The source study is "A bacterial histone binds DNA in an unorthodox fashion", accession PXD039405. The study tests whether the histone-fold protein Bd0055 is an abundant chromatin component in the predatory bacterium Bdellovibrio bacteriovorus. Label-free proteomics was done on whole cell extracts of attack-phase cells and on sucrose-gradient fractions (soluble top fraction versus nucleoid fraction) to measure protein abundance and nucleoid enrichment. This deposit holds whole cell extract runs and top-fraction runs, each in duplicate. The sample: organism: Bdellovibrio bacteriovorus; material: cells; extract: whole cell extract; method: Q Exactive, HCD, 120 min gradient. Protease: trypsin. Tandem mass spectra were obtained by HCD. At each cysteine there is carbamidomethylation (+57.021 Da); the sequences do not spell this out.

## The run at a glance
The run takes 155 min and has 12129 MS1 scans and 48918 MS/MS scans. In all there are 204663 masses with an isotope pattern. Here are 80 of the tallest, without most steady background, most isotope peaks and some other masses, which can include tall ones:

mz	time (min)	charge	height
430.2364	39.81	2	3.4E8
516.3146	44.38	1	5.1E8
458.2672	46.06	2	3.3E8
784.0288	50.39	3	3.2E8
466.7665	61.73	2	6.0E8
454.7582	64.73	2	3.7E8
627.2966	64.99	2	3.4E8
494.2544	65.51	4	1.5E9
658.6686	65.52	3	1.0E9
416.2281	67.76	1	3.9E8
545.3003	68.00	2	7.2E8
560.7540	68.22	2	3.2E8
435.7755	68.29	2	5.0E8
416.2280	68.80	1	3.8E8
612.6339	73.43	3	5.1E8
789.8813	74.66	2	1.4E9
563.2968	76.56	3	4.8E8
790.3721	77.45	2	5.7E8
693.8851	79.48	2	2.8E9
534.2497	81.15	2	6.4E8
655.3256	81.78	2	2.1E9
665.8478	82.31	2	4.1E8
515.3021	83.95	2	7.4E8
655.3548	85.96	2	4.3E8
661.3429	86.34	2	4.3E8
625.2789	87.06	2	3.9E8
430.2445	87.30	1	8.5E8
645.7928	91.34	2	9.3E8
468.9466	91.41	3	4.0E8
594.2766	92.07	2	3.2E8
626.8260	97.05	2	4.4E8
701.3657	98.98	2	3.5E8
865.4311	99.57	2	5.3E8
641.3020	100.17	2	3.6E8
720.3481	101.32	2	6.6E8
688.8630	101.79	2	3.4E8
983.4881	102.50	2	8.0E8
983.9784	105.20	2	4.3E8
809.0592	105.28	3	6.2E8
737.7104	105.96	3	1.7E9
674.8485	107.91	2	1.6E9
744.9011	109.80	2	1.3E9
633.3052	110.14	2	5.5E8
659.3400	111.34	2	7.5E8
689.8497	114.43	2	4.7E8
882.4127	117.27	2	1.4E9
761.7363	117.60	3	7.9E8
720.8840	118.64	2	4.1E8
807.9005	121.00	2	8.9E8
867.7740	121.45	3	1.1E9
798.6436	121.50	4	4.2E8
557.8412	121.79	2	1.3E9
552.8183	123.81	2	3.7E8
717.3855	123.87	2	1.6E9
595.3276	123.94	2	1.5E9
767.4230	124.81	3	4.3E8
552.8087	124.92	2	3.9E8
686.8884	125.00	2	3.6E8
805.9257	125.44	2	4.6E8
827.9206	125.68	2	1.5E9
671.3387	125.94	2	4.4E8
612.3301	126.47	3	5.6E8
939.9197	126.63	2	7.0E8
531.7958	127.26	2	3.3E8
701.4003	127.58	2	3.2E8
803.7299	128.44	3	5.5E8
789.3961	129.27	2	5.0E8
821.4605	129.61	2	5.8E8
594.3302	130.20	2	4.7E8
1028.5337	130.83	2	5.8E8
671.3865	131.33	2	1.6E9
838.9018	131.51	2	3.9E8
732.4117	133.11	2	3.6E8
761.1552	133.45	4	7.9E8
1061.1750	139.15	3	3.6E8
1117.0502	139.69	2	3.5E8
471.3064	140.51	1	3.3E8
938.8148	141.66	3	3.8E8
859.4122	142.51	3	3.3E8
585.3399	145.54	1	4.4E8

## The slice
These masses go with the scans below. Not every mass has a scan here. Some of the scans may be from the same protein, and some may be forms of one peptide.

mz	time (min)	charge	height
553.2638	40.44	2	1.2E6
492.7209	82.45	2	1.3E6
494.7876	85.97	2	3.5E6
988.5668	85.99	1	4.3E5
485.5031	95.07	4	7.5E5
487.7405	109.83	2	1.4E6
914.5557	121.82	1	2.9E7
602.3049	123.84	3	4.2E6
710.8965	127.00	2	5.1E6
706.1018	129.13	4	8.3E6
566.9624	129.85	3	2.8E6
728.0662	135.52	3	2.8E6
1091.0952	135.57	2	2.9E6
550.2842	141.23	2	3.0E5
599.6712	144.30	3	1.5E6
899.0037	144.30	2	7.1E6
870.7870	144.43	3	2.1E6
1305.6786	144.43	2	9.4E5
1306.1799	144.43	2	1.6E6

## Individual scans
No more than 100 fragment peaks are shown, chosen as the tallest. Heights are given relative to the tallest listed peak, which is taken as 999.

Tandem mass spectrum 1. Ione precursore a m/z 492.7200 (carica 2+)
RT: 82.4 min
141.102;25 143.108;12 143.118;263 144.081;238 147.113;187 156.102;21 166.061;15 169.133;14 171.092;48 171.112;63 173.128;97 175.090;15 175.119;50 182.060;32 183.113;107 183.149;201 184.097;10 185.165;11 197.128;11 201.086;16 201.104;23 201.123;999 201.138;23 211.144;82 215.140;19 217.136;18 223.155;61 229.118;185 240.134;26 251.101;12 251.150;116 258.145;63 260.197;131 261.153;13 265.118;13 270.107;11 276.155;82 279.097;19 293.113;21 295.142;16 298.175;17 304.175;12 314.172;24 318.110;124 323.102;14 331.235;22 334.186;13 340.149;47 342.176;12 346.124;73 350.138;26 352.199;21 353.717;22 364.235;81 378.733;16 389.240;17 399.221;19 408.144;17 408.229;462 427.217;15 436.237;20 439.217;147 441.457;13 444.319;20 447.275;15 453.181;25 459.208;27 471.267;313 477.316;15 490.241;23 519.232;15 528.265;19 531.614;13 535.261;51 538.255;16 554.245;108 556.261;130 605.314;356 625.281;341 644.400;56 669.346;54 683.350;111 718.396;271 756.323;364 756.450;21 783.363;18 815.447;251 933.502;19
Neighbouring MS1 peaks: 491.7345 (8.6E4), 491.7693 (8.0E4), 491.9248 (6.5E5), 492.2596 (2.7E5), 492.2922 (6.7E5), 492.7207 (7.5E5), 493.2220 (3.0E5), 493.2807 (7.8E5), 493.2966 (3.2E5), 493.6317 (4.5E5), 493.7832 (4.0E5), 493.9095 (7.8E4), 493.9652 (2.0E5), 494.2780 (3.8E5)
Candidate: DLMADYEK
Probability: 0.99
Source protein: Metallopeptidase (Bd3547, Q6MHJ4)
Peaks accounted for:
y1: 147.113
a2: 201.123
b2: 229.118
y2-H2O: 258.145
y2: 276.155
MAD internal: 318.110
y3: 439.217
y4: 554.245
y5: 625.281
y6: 756.323
Likely also present: GLPLSEEIK, charge 2, m/z 493.28; its peaks: b2 171.112, y2 260.197, y3 389.240, y5 605.314, y6 718.396, y7 815.447

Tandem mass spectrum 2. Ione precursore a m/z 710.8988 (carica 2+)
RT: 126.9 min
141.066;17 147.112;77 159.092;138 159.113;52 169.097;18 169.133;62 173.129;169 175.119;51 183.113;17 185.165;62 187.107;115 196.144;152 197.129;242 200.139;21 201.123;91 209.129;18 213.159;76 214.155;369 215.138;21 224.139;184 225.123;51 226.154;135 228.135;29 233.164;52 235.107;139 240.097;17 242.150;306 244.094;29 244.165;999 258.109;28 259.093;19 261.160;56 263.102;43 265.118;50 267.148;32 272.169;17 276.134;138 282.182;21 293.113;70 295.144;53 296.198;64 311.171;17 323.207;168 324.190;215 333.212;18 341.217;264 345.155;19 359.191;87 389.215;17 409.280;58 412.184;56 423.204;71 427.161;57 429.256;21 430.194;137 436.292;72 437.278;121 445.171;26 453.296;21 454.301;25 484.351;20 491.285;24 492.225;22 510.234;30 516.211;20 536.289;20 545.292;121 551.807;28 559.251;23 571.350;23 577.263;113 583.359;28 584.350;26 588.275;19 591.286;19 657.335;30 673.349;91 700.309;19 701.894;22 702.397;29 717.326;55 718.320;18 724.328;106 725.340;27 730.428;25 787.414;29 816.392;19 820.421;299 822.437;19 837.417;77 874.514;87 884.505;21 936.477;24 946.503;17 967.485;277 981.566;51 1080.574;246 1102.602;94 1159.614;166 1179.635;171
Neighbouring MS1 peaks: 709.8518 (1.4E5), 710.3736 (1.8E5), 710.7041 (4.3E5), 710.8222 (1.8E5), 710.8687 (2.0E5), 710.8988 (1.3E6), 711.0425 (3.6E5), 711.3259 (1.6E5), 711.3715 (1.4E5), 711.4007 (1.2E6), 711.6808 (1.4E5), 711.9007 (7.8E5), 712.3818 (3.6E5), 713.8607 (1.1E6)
Candidate: QLVLFFQSVDPK
Probability: 0.99
Source protein: Metallopeptidase (Bd3547, Q6MHJ4)
Peaks accounted for:
y1: 147.112
SV-CO internal: 159.113
SV-H2O internal: 169.097
LV-CO internal: 185.165
SV internal: 187.107
LV internal: 213.159
a2: 214.155
b2-H2O: 224.139
b2-NH3: 225.123
y2-H2O: 226.154
LF-CO internal: 233.164
b2: 242.150
y2: 244.165
LF internal: 261.160
FF-CO internal: 267.148
FQ internal: 276.134
FF internal: 295.144
b3-H2O: 323.207
b3-NH3: 324.190
b3: 341.217
y3: 359.191
FFQ internal: 423.204
QSVD internal: 430.194
b4-H2O: 436.292
b4-NH3: 437.278
b4: 454.301
FFQS internal: 510.234
y5: 545.292
b5-H2O: 583.359
y6: 673.349
precursor-H2O++: 701.894
precursor-H2O++ iso1: 702.397
b6-H2O: 730.428
y7: 820.421
b8-NH3: 946.503
y8: 967.485
y9: 1080.574
b10-H2O: 1159.614
y10: 1179.635

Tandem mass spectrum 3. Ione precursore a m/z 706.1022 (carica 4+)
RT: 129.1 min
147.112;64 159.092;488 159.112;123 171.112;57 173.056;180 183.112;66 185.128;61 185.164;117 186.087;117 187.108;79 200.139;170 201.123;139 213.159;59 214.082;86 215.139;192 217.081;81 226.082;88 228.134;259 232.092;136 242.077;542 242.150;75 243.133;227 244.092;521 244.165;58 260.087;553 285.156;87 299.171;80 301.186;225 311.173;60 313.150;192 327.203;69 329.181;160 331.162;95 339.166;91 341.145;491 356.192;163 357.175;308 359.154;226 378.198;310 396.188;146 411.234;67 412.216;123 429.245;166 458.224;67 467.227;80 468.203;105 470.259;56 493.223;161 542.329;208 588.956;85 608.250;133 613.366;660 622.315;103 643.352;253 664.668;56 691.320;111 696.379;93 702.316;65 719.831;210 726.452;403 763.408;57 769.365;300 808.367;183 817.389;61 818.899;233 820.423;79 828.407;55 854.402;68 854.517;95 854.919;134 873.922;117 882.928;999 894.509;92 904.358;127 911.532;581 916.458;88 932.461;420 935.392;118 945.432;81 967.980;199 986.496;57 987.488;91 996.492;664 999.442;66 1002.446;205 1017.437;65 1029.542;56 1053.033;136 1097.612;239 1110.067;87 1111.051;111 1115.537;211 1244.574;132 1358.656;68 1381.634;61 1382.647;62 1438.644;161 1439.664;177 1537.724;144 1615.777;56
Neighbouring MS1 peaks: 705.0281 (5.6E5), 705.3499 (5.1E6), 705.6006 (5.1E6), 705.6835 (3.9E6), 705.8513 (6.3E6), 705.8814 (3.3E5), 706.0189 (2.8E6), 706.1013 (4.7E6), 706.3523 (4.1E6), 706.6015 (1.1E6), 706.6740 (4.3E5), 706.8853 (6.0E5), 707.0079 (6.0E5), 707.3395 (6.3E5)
Candidate: DGSVIENLGAVGAVVGHELGHSIDDSGSK picked at isotope +2
Probability: 0.99
Source protein: Metallopeptidase (Bd3547, Q6MHJ4)
Peaks accounted for:
y1: 147.112
SV-CO internal: 159.112
LG internal: 171.112
b2: 173.056
SI-H2O internal: 183.112
VI-CO internal: 185.164
SV internal: 187.108
NL-CO internal: 200.139
SI internal: 201.123
VI internal: 213.159
IE-CO internal: 215.139
EN-H2O internal: 226.082
NL internal: 228.134
a3: 232.092
b3-H2O: 242.077
LGA internal: 242.150
IE internal: 243.133
EN internal: 244.092
b3: 260.087
NLG internal: 285.156
AVGA internal: 299.171
VGAV internal: 327.203
a4: 331.162
IEN-H2O internal: 339.166
b4-H2O: 341.145
NLGA internal: 356.192
IEN internal: 357.175
b4: 359.154
y4: 378.198
IENL internal: 470.259
y5: 493.223
y18+++: 588.956
y6: 608.250
y21+++: 664.668
y13++: 691.320
y14++: 719.831
y15++: 769.365
y8: 808.367
y16++: 818.899
b8: 828.407
y18-H2O++: 873.922
y18++: 882.928
y19++: 932.461
y9: 945.432
y20++: 967.980
y21-H2O++: 987.488
y21++: 996.492
y10: 1002.446
y22++: 1053.033
y11: 1115.537
y12: 1244.574
y13: 1381.634
y13 iso1: 1382.647
y14: 1438.644
y15: 1537.724

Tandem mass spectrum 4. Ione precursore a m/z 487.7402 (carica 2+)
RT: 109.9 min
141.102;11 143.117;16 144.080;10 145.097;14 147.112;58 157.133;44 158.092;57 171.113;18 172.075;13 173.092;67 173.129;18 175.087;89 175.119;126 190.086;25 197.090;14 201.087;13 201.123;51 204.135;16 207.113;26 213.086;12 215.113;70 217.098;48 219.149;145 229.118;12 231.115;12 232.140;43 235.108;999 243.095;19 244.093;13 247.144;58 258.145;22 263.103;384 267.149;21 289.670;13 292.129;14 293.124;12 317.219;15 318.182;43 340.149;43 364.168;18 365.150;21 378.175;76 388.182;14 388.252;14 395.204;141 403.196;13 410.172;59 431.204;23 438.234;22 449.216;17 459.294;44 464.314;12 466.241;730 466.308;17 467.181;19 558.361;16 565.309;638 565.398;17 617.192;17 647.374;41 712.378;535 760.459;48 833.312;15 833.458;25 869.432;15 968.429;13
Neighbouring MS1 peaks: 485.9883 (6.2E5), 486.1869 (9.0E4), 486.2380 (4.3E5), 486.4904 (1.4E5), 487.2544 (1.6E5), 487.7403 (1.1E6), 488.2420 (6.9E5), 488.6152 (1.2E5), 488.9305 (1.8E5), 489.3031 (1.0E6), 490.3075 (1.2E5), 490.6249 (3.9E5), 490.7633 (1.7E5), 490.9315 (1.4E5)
Candidate: DFFVAYGR
Probability: 0.99
Source protein: Metallopeptidase (Bd3547, Q6MHJ4)
Peaks accounted for:
VA-CO internal: 143.117
y1-NH3: 158.092
VA internal: 171.113
y1: 175.119
y2-NH3: 215.113
FV-CO internal: 219.149
y2: 232.140
a2: 235.108
FV internal: 247.144
b2: 263.103
AYG internal: 292.129
FVA internal: 318.182
y3-NH3: 378.175
y3: 395.204
b3: 410.172
y4-NH3: 449.216
y4: 466.241
y5: 565.309
y6: 712.378

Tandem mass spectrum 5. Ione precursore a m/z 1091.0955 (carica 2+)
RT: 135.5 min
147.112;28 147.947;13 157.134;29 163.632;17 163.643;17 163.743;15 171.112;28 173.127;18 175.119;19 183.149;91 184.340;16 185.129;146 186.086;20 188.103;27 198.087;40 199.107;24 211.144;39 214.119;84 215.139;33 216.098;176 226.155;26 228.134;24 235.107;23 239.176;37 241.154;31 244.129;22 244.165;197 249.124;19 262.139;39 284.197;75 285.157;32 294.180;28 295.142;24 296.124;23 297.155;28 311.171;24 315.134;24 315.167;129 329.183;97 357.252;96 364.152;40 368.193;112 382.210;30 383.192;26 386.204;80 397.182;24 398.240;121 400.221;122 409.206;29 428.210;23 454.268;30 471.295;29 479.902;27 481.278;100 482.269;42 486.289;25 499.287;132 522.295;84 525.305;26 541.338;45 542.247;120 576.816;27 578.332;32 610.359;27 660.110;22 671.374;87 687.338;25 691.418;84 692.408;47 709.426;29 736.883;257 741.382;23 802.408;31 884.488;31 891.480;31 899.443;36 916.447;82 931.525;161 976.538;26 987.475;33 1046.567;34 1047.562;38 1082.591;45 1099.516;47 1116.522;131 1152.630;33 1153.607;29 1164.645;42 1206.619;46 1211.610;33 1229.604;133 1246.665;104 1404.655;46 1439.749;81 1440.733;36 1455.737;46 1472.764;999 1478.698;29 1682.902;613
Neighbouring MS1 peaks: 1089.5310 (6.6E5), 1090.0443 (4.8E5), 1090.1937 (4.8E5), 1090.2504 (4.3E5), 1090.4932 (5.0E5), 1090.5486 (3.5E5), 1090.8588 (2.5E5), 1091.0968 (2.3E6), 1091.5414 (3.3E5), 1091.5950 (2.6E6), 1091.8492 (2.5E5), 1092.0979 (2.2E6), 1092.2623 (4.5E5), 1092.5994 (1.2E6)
Candidate: LAVNTPIPESLDFLNAELPK
Probability: 0.99
Source protein: Metallopeptidase (Bd3547, Q6MHJ4)
Peaks accounted for:
y1: 147.112
a2: 157.134
AV internal: 171.112
PI-CO internal: 183.149
b2: 185.129
NA internal: 186.086
NT-CO internal: 188.103
NT-H2O internal: 198.087
TP internal: 199.107
PI internal: 211.144
VN internal: 214.119
NT internal: 216.098
y2-H2O: 226.155
LN internal: 228.134
y2: 244.165
b3: 284.197
AVN internal: 285.157
VNT-H2O internal: 297.155
VNT internal: 315.167
y3: 357.252
AVNT internal: 386.204
b4: 398.240
a5: 471.295
b5-H2O: 481.278
y4: 486.289
b5: 499.287
PESLD internal: 542.247
b6-H2O: 578.332
y6: 671.374
b7-H2O: 691.418
b7: 709.426
y13++: 736.883
y8: 931.525
precursor-NH3++: 1082.591
y11: 1246.665
y13-NH3: 1455.737
y13: 1472.764
y15: 1682.902

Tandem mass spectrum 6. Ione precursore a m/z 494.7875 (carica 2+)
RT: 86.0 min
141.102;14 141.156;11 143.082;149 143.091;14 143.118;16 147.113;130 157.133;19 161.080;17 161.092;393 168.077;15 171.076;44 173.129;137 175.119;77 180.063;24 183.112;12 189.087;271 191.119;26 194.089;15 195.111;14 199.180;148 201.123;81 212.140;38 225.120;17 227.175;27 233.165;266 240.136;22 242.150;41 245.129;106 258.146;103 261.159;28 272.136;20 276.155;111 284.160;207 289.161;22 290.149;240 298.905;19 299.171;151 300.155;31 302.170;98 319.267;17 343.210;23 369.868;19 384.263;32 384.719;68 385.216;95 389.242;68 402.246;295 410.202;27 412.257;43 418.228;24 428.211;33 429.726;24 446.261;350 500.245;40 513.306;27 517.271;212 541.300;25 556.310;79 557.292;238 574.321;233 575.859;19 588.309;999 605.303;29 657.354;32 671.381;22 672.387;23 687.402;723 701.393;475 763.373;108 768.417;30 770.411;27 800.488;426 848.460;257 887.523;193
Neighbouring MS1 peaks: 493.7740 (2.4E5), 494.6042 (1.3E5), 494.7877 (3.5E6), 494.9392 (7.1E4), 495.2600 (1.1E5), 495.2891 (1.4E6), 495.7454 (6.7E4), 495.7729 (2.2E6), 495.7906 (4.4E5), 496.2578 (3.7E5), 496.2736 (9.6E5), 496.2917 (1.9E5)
Candidate: TSILQGLEK
Probability: 0.99
Source protein: Metallopeptidase (Bd3547, Q6MHJ4)
Peaks accounted for:
y1: 147.113
a2: 161.092
b2-H2O: 171.076
SI-CO internal: 173.129
SI-H2O internal: 183.112
b2: 189.087
IL-CO internal: 199.180
SI internal: 201.123
IL internal: 227.175
LQ internal: 242.150
y2-H2O: 258.146
y2: 276.155
b3-H2O: 284.160
LQG internal: 299.171
GLE internal: 300.155
b3: 302.170
y3: 389.242
ILQG internal: 412.257
QGLE internal: 428.211
y4: 446.261
y5-H2O: 556.310
y5-NH3: 557.292
y5: 574.321
y6: 687.402
y7: 800.488
y8: 887.523

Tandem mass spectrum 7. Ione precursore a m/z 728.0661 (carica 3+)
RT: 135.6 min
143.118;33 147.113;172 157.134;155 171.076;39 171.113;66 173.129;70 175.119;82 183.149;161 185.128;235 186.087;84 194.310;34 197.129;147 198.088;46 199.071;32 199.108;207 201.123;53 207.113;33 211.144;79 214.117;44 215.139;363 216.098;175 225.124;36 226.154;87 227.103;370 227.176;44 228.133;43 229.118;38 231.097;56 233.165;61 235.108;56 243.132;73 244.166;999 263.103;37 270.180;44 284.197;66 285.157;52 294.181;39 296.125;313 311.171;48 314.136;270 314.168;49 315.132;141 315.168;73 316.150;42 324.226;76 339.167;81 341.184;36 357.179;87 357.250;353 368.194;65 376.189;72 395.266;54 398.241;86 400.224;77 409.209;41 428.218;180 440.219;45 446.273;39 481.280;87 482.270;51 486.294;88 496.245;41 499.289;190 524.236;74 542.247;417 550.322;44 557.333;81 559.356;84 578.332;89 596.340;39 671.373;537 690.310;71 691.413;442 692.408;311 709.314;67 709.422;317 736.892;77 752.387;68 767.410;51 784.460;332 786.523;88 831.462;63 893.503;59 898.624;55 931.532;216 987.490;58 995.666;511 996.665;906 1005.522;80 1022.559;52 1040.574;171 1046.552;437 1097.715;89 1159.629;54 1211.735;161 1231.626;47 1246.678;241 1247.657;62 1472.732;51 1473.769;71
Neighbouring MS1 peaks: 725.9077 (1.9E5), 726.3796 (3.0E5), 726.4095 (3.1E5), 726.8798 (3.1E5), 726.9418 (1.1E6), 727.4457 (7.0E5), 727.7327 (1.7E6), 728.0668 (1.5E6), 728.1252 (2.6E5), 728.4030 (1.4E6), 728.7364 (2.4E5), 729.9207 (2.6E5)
Candidate: LAVNTPIPESLDFLNAELPK picked at isotope +1
Probability: 0.99
Source protein: Metallopeptidase (Bd3547, Q6MHJ4)
Peaks accounted for:
AV-CO internal: 143.118
y1: 147.113
a2: 157.134
AV internal: 171.113
SL-CO internal: 173.129
PI-CO internal: 183.149
b2: 185.128
NA internal: 186.087
NT-H2O internal: 198.088
TP internal: 199.108
SL internal: 201.123
PI internal: 211.144
VN internal: 214.117
EL-CO internal: 215.139
NT internal: 216.098
EL-H2O internal: 225.124
y2-H2O: 226.154
PE internal: 227.103
LN internal: 228.133
LD internal: 229.118
DF-CO internal: 235.108
EL internal: 243.132
y2: 244.166
DF internal: 263.103
b3: 284.197
AVN internal: 285.157
PES-H2O internal: 296.125
PES internal: 314.136
NAE internal: 315.132
VNT internal: 315.168
SLD internal: 316.150
y3: 357.250
LDF internal: 376.189
b4: 398.241
b5-H2O: 481.280
b5-NH3: 482.270
y4: 486.294
b5: 499.289
PESLD internal: 542.247
y5: 557.333
b6-H2O: 578.332
b6: 596.340
y6: 671.373
b7-H2O: 691.413
b7-NH3: 692.408
b7: 709.422
y13++: 736.892
y7: 784.460
y8: 931.532
b10-NH3: 1005.522
b10: 1022.559
y9: 1046.552
y10: 1159.629
y11: 1246.678

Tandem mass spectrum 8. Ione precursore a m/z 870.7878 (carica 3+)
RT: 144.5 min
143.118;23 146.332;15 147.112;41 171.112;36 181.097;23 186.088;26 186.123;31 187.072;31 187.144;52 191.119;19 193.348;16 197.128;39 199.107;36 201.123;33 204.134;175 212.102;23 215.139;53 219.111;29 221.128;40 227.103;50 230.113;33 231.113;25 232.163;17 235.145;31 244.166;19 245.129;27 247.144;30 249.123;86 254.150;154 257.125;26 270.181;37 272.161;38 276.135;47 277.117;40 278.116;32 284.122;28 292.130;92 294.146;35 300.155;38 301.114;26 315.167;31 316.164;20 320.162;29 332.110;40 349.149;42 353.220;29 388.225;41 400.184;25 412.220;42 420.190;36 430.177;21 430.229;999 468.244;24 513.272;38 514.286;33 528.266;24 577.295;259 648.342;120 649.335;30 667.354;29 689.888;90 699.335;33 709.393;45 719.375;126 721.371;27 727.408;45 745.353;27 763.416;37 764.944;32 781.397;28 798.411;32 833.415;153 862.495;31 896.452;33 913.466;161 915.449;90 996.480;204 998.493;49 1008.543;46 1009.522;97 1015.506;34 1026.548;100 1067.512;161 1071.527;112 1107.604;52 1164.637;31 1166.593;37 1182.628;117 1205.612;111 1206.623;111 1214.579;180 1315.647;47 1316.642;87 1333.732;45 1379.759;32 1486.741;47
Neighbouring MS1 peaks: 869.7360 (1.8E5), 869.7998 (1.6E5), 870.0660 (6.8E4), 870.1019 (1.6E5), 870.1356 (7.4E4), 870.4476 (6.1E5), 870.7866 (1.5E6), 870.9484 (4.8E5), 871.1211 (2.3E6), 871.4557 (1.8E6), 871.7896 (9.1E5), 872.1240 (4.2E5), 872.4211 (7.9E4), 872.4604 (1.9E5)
Candidate: LTLGENVADLVGLTFAYNAAFPEGK
Probability: 0.98
Source protein: Metallopeptidase (Bd3547, Q6MHJ4)
Peaks accounted for:
LG-CO internal: 143.118
y1: 147.112
LG internal: 171.112
NA internal: 186.088
y2-H2O: 186.123
GE internal: 187.072
a2: 187.144
FA-CO internal: 191.119
b2-H2O: 197.128
PE-CO internal: 199.107
y2: 204.134
b2: 215.139
FA internal: 219.111
TF-CO internal: 221.128
PE internal: 227.103
TF-H2O internal: 231.113
FP internal: 245.129
TF internal: 249.123
TLG-H2O internal: 254.150
NAA internal: 257.125
LVG internal: 270.181
TLG internal: 272.161
YN internal: 278.116
PEG internal: 284.122
LGE internal: 300.155
GEN internal: 301.114
y3-H2O: 315.167
y6-NH3++: 316.164
TFA internal: 320.162
AYN internal: 349.149
GENV internal: 400.184
y4-H2O: 412.220
AYNA internal: 420.190
y4: 430.229
b5: 514.286
y5: 577.295
y6: 648.342
b7-H2O: 709.393
y7: 719.375
b7: 727.408
b8-NH3: 781.397
y8: 833.415
b9-NH3: 896.452
b9: 913.466
y9: 996.480
b10-H2O: 1008.543
b10-NH3: 1009.522
b10: 1026.548
y10: 1067.512
b11-H2O: 1107.604
b12-H2O: 1164.637
b12: 1182.628
y11: 1214.579
y12: 1315.647
b14-NH3: 1379.759

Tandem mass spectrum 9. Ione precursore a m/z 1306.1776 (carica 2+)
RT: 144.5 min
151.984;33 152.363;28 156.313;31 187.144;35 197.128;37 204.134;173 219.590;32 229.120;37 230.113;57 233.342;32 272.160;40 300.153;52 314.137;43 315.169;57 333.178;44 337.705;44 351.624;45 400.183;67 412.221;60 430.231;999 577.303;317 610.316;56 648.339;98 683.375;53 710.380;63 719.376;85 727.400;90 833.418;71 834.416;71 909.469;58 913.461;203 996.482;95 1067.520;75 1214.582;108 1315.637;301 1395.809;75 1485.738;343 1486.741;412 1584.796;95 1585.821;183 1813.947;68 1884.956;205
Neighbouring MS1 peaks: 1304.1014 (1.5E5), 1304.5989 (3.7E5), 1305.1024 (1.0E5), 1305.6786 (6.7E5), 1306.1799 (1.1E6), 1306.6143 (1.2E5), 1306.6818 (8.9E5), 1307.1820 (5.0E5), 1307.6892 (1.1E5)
Candidate: LTLGENVADLVGLTFAYNAAFPEGK picked at isotope +1
Probability: 0.99
Source protein: Metallopeptidase (Bd3547, Q6MHJ4)
Peaks accounted for:
a2: 187.144
b2-H2O: 197.128
y2: 204.134
DL internal: 229.120
TLG internal: 272.160
y3-H2O: 315.169
y3: 333.178
GENV internal: 400.183
y4-H2O: 412.221
y4: 430.231
y5: 577.303
b6-H2O: 610.316
y6: 648.339
b7-NH3: 710.380
y7: 719.376
b7: 727.400
y8: 833.418
y8 iso1: 834.416
b9: 913.461
y9: 996.482
y10: 1067.520
y11: 1214.582
y12: 1315.637
y14: 1485.738
y14 iso1: 1486.741
y15: 1584.796

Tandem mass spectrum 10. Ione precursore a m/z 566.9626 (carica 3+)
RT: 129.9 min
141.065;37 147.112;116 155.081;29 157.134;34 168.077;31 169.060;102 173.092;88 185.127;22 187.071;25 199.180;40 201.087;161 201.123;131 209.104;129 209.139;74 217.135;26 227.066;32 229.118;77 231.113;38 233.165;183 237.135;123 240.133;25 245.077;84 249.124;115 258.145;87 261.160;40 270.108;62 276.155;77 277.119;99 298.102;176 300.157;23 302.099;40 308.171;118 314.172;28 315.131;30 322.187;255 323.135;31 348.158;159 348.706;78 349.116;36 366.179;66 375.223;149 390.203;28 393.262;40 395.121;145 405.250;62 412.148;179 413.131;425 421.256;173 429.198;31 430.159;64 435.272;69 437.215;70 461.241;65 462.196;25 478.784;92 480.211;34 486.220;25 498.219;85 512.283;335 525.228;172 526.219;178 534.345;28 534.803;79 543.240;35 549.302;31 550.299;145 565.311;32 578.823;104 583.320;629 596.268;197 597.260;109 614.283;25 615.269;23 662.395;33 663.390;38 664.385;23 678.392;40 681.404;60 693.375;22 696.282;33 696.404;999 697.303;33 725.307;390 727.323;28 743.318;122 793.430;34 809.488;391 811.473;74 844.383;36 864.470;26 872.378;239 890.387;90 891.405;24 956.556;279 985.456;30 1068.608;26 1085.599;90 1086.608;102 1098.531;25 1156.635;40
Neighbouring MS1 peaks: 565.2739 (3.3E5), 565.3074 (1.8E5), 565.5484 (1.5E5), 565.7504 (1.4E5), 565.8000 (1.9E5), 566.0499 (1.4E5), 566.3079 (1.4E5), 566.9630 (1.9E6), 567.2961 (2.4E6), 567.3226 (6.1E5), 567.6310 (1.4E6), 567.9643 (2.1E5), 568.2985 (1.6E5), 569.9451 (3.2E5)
Candidate: QGEDLAEFILAHVEK
Probability: 0.99
Source protein: Coenzyme F420:L-glutamate ligase-like domain-containing protein (Bd1262, Q6MNJ1)
Peaks accounted for:
y1: 147.112
LA-CO internal: 157.134
b2-H2O: 168.077
b2-NH3: 169.060
AE-CO internal: 173.092
LA internal: 185.127
GE internal: 187.071
AE internal: 201.087
DL-CO internal: 201.123
AH internal: 209.104
HV-CO internal: 209.139
ED-H2O internal: 227.066
DL internal: 229.118
FI-CO internal: 233.165
HV internal: 237.135
ED internal: 245.077
EF-CO internal: 249.124
y2-H2O: 258.145
FI internal: 261.160
y2: 276.155
EF internal: 277.119
b3-NH3: 298.102
DLA internal: 300.157
GED internal: 302.099
AHV internal: 308.171
LAE internal: 314.172
b3: 315.131
LAH internal: 322.187
AEF internal: 348.158
y6++: 348.706
HVE internal: 366.179
y3: 375.223
EFI internal: 390.203
y7++: 405.250
b4-H2O: 412.148
b4-NH3: 413.131
LAHV internal: 421.256
EDLA internal: 429.198
b4: 430.159
ILAH internal: 435.272
AHVE internal: 437.215
LAEF internal: 461.241
y8++: 478.784
y4: 512.283
b5-H2O: 525.228
b5-NH3: 526.219
b5: 543.240
y5-H2O: 565.311
y10++: 578.823
y5: 583.320
b6-H2O: 596.268
b6: 614.283
y6-H2O: 678.392
y6: 696.404
b7-H2O: 725.307
b7: 743.318
y7: 809.488
b8-H2O: 872.378
b8: 890.387
y8: 956.556
b9-H2O: 985.456
y9: 1085.599
y9 iso1: 1086.608
y10: 1156.635

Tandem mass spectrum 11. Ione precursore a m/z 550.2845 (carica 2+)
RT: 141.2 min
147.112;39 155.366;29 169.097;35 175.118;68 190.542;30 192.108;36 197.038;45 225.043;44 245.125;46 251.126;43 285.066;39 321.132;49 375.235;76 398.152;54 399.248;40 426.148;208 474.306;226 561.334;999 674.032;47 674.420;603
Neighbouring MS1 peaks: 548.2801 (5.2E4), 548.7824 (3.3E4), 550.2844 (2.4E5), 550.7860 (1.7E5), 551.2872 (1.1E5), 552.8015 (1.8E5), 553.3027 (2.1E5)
Candidate: no reliable match

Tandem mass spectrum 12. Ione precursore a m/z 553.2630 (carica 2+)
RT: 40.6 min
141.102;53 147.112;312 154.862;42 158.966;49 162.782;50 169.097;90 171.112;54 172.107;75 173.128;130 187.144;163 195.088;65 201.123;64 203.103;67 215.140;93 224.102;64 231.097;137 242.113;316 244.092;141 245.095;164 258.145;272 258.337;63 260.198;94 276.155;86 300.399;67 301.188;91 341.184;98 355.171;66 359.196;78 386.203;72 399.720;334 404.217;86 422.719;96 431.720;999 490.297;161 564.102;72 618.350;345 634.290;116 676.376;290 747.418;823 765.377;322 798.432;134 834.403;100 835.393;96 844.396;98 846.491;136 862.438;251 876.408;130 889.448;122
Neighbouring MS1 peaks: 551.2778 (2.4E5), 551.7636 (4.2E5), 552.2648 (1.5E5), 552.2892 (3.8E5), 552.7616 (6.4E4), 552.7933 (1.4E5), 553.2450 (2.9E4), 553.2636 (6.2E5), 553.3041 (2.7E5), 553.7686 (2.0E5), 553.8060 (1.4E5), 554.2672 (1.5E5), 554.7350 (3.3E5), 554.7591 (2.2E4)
Candidate: AGDPM[Oxidation]TLQEK
Probability: 0.99
Source protein: Metallopeptidase (Bd3547, Q6MHJ4)
Peaks accounted for:
y1: 147.112
b3: 244.092
y2-H2O: 258.145
y2: 276.155
y3-H2O: 386.203
y7-CH4SO++: 399.720
y3: 404.217
y7-H2O++: 422.719
y7++: 431.720
y5: 618.350
y6: 765.377
y7-CH4SO: 798.432
y7: 862.438

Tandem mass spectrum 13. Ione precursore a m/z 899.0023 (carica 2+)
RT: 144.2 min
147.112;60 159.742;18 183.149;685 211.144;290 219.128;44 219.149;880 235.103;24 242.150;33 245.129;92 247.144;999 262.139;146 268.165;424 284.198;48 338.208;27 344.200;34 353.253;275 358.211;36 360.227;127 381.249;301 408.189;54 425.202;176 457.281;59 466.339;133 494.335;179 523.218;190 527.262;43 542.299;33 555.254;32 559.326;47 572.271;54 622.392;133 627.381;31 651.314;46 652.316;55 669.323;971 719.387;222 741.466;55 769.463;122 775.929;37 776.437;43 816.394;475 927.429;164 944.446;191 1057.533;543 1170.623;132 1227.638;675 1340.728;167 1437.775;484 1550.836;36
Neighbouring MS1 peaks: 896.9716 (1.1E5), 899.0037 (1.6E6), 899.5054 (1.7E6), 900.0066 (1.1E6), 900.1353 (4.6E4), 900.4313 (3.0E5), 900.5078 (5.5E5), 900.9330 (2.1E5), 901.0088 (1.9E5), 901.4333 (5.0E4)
Candidate: FVLPIGILQFPFYDK
Probability: 0.99
Source protein: Metallopeptidase (Bd3547, Q6MHJ4)
Peaks accounted for:
y1: 147.112
LP-CO internal: 183.149
LP internal: 211.144
a2: 219.149
LQ internal: 242.150
FP internal: 245.129
b2: 247.144
y2: 262.139
PIG internal: 268.165
IGI internal: 284.198
b3: 360.227
LPIG internal: 381.249
PFY internal: 408.189
y3: 425.202
b4: 457.281
PIGIL internal: 494.335
PFYD internal: 523.218
y4: 572.271
PIGILQ internal: 622.392
b6: 627.381
y5-H2O: 651.314
y5: 669.323
y12++: 719.387
y13++: 775.929
y13++ iso1: 776.437
y6: 816.394
y7-NH3: 927.429
y7: 944.446
y8: 1057.533
y9: 1170.623
y10: 1227.638
y11: 1340.728
y12: 1437.775

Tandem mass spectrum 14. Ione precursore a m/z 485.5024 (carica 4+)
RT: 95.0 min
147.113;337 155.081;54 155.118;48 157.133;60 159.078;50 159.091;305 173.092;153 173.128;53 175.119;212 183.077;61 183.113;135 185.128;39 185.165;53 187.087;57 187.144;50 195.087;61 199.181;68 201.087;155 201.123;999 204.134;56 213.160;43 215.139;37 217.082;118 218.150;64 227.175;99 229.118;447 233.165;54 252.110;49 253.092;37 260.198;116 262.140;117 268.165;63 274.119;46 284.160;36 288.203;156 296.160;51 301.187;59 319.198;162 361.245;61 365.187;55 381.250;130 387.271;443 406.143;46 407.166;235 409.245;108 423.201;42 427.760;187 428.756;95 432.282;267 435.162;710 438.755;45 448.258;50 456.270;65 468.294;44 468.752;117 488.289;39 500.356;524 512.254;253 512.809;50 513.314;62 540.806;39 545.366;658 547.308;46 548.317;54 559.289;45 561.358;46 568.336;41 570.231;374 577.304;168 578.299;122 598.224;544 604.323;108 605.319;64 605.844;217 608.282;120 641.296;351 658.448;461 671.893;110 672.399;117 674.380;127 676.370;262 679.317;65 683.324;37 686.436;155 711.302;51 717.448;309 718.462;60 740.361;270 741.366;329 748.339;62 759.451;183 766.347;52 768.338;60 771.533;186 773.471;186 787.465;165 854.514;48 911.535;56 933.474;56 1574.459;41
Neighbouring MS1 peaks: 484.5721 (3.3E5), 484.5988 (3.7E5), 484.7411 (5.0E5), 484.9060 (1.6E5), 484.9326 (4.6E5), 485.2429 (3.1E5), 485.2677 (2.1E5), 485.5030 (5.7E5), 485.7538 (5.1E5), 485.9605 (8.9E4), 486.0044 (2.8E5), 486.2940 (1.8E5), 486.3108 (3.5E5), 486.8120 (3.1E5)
Candidate: EADHYLGEIGHGVSLTIK
Probability: 0.99
Source protein: Coenzyme F420:L-glutamate ligase-like domain-containing protein (Bd1262, Q6MNJ1)
Peaks accounted for:
y1: 147.113
a2: 173.092
b2-H2O: 183.077
b2: 201.087
GHG internal: 252.110
y2: 260.198
y3: 361.245
y8++: 427.760
b4-H2O: 435.162
y9++: 456.270
y10++: 512.809
y10++ iso1: 513.314
y5: 561.358
y11-H2O++: 568.336
b5-H2O: 598.224
y12++: 605.844
y7: 717.448
b7-H2O: 768.338
y8: 854.514
y9: 911.535
Likely also present: DLVEFM[Oxidation]AK, charge 2, m/z 484.74; its peaks: y2 218.150, b2 229.118, y3 365.187, y4 512.254, y5 641.296, y6 740.361

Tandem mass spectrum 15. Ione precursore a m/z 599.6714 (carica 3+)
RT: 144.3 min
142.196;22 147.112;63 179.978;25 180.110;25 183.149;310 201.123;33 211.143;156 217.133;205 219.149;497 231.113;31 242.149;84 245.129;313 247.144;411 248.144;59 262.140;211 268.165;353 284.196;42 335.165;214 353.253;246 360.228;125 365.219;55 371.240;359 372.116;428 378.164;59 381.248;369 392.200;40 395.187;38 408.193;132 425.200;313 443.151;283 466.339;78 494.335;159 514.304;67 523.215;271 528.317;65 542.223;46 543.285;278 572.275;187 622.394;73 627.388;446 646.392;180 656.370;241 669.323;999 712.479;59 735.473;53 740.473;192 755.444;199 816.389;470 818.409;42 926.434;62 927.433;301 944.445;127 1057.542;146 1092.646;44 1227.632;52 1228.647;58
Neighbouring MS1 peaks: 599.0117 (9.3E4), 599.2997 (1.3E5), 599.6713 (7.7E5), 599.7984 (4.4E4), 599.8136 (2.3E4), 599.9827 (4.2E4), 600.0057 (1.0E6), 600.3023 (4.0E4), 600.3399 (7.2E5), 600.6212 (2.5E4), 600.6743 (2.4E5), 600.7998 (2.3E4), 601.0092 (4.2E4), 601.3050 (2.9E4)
The same neutral mass as scan 13, in a different charge state and at about the same time. Recurring here: scan 13's y2, y3, y4, y5, y6, y7, y8 and y10.
Candidate: FVLPIGILQFPFYDK
Probability: 0.99
Source protein: Metallopeptidase (Bd3547, Q6MHJ4)
Peaks accounted for:
y1: 147.112
LP-CO internal: 183.149
LP internal: 211.143
FP-CO internal: 217.133
a2: 219.149
LQ internal: 242.149
FP internal: 245.129
b2: 247.144
y2: 262.140
PIG internal: 268.165
IGI internal: 284.196
y5++: 335.165
b3: 360.228
LPIG internal: 381.248
PFY internal: 408.193
y3: 425.200
PIGIL internal: 494.335
PFYD internal: 523.215
y4: 572.275
PIGILQ internal: 622.394
b6: 627.388
y5: 669.323
a7: 712.479
b7: 740.473
y6: 816.389
y7-H2O: 926.434
y7-NH3: 927.433
y7: 944.445
y8: 1057.542
y10: 1227.632

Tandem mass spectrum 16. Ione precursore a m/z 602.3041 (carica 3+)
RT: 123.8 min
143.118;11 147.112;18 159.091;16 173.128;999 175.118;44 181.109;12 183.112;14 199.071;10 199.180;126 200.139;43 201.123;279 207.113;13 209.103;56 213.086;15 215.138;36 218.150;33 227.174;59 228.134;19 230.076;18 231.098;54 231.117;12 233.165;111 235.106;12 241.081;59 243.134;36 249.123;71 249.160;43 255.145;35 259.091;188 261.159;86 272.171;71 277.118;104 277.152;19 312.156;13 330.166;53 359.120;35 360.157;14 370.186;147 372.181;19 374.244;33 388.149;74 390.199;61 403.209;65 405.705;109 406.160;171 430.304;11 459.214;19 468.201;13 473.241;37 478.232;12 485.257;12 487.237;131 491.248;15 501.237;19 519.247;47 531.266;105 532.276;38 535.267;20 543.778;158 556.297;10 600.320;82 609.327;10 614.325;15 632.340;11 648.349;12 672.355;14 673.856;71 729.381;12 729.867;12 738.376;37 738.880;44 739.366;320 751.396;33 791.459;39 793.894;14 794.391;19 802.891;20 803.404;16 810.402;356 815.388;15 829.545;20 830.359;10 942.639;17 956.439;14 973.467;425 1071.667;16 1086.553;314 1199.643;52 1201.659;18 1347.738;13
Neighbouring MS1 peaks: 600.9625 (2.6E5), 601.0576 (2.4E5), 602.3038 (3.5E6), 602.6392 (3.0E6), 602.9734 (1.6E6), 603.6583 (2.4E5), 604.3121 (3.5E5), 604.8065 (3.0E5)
Candidate: SLEEFILYAHAQMPR
Probability: 0.99
Source protein: Metallopeptidase (Bd3547, Q6MHJ4)
Peaks accounted for:
a2: 173.128
y1: 175.118
AH-CO internal: 181.109
b2-H2O: 183.112
IL-CO internal: 199.180
b2: 201.123
YA-CO internal: 207.113
AH internal: 209.103
LE-CO internal: 215.138
IL internal: 227.174
EE-CO internal: 231.098
FI-CO internal: 233.165
YA internal: 235.106
EE-H2O internal: 241.081
LE internal: 243.134
EF-CO internal: 249.123
LY-CO internal: 249.160
y2-NH3: 255.145
EE internal: 259.091
FI internal: 261.159
y2: 272.171
EF internal: 277.118
LY internal: 277.152
b3-H2O: 312.156
b3: 330.166
y6++: 370.186
FIL internal: 374.244
EEF-H2O internal: 388.149
EFI internal: 390.199
y3: 403.209
y7++: 405.705
EEF internal: 406.160
HAQM internal: 468.201
y8++: 487.237
LEEF internal: 519.247
y4: 531.266
y9-NH3++: 535.267
y9++: 543.778
y10++: 600.320
y11++: 673.856
y12-NH3++: 729.867
y12++: 738.376
y12++ iso1: 738.880
y6: 739.366
y13-H2O++: 793.894
y13-NH3++: 794.391
y13++: 802.891
y7: 810.402
y8-NH3: 956.439
y8: 973.467
y9: 1086.553
y10: 1199.643

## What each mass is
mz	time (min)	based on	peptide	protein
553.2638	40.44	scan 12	AGDPM[Oxidation]TLQEK	Metallopeptidase (Q6MHJ4)
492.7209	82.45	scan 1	DLMADYEK	Metallopeptidase (Q6MHJ4)
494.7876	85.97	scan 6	TSILQGLEK	Metallopeptidase (Q6MHJ4)
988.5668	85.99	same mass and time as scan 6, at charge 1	TSILQGLEK	Metallopeptidase (Q6MHJ4)
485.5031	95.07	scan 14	EADHYLGEIGHGVSLTIK	Coenzyme F420:L-glutamate ligase-like domain-containing protein (Q6MNJ1)
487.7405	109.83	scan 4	DFFVAYGR	Metallopeptidase (Q6MHJ4)
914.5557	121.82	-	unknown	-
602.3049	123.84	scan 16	SLEEFILYAHAQMPR	Metallopeptidase (Q6MHJ4)
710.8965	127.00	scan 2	QLVLFFQSVDPK	Metallopeptidase (Q6MHJ4)
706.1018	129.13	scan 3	DGSVIENLGAVGAVVGHELGHSIDDSGSK picked at isotope +2	Metallopeptidase (Q6MHJ4)
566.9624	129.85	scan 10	QGEDLAEFILAHVEK	Coenzyme F420:L-glutamate ligase-like domain-containing protein (Q6MNJ1)
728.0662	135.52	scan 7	LAVNTPIPESLDFLNAELPK picked at isotope +1	Metallopeptidase (Q6MHJ4)
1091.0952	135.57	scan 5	LAVNTPIPESLDFLNAELPK	Metallopeptidase (Q6MHJ4)
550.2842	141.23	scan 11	unknown	-
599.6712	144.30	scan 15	FVLPIGILQFPFYDK	Metallopeptidase (Q6MHJ4)
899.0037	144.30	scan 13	FVLPIGILQFPFYDK	Metallopeptidase (Q6MHJ4)
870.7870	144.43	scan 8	LTLGENVADLVGLTFAYNAAFPEGK	Metallopeptidase (Q6MHJ4)
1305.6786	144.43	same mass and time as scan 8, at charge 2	LTLGENVADLVGLTFAYNAAFPEGK	Metallopeptidase (Q6MHJ4)
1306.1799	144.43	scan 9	LTLGENVADLVGLTFAYNAAFPEGK picked at isotope +1	Metallopeptidase (Q6MHJ4)

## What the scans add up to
- Scans 1, 2, 3, 4, 5, 6, 7, 8, 9, 12, 13, 15 and 16: 10 peptides of Metallopeptidase (Bd3547, Q6MHJ4). These scans cover residues 135-149, 190-209, 274-293, 382-390, 481-524, 563-587, 595-602 and 647-656 of its 662 residues.
- Scans 10 and 14: 2 peptides of Coenzyme F420:L-glutamate ligase-like domain-containing protein (Bd1262, Q6MNJ1). These scans cover residues 16-30 and 68-85 of its 240 residues.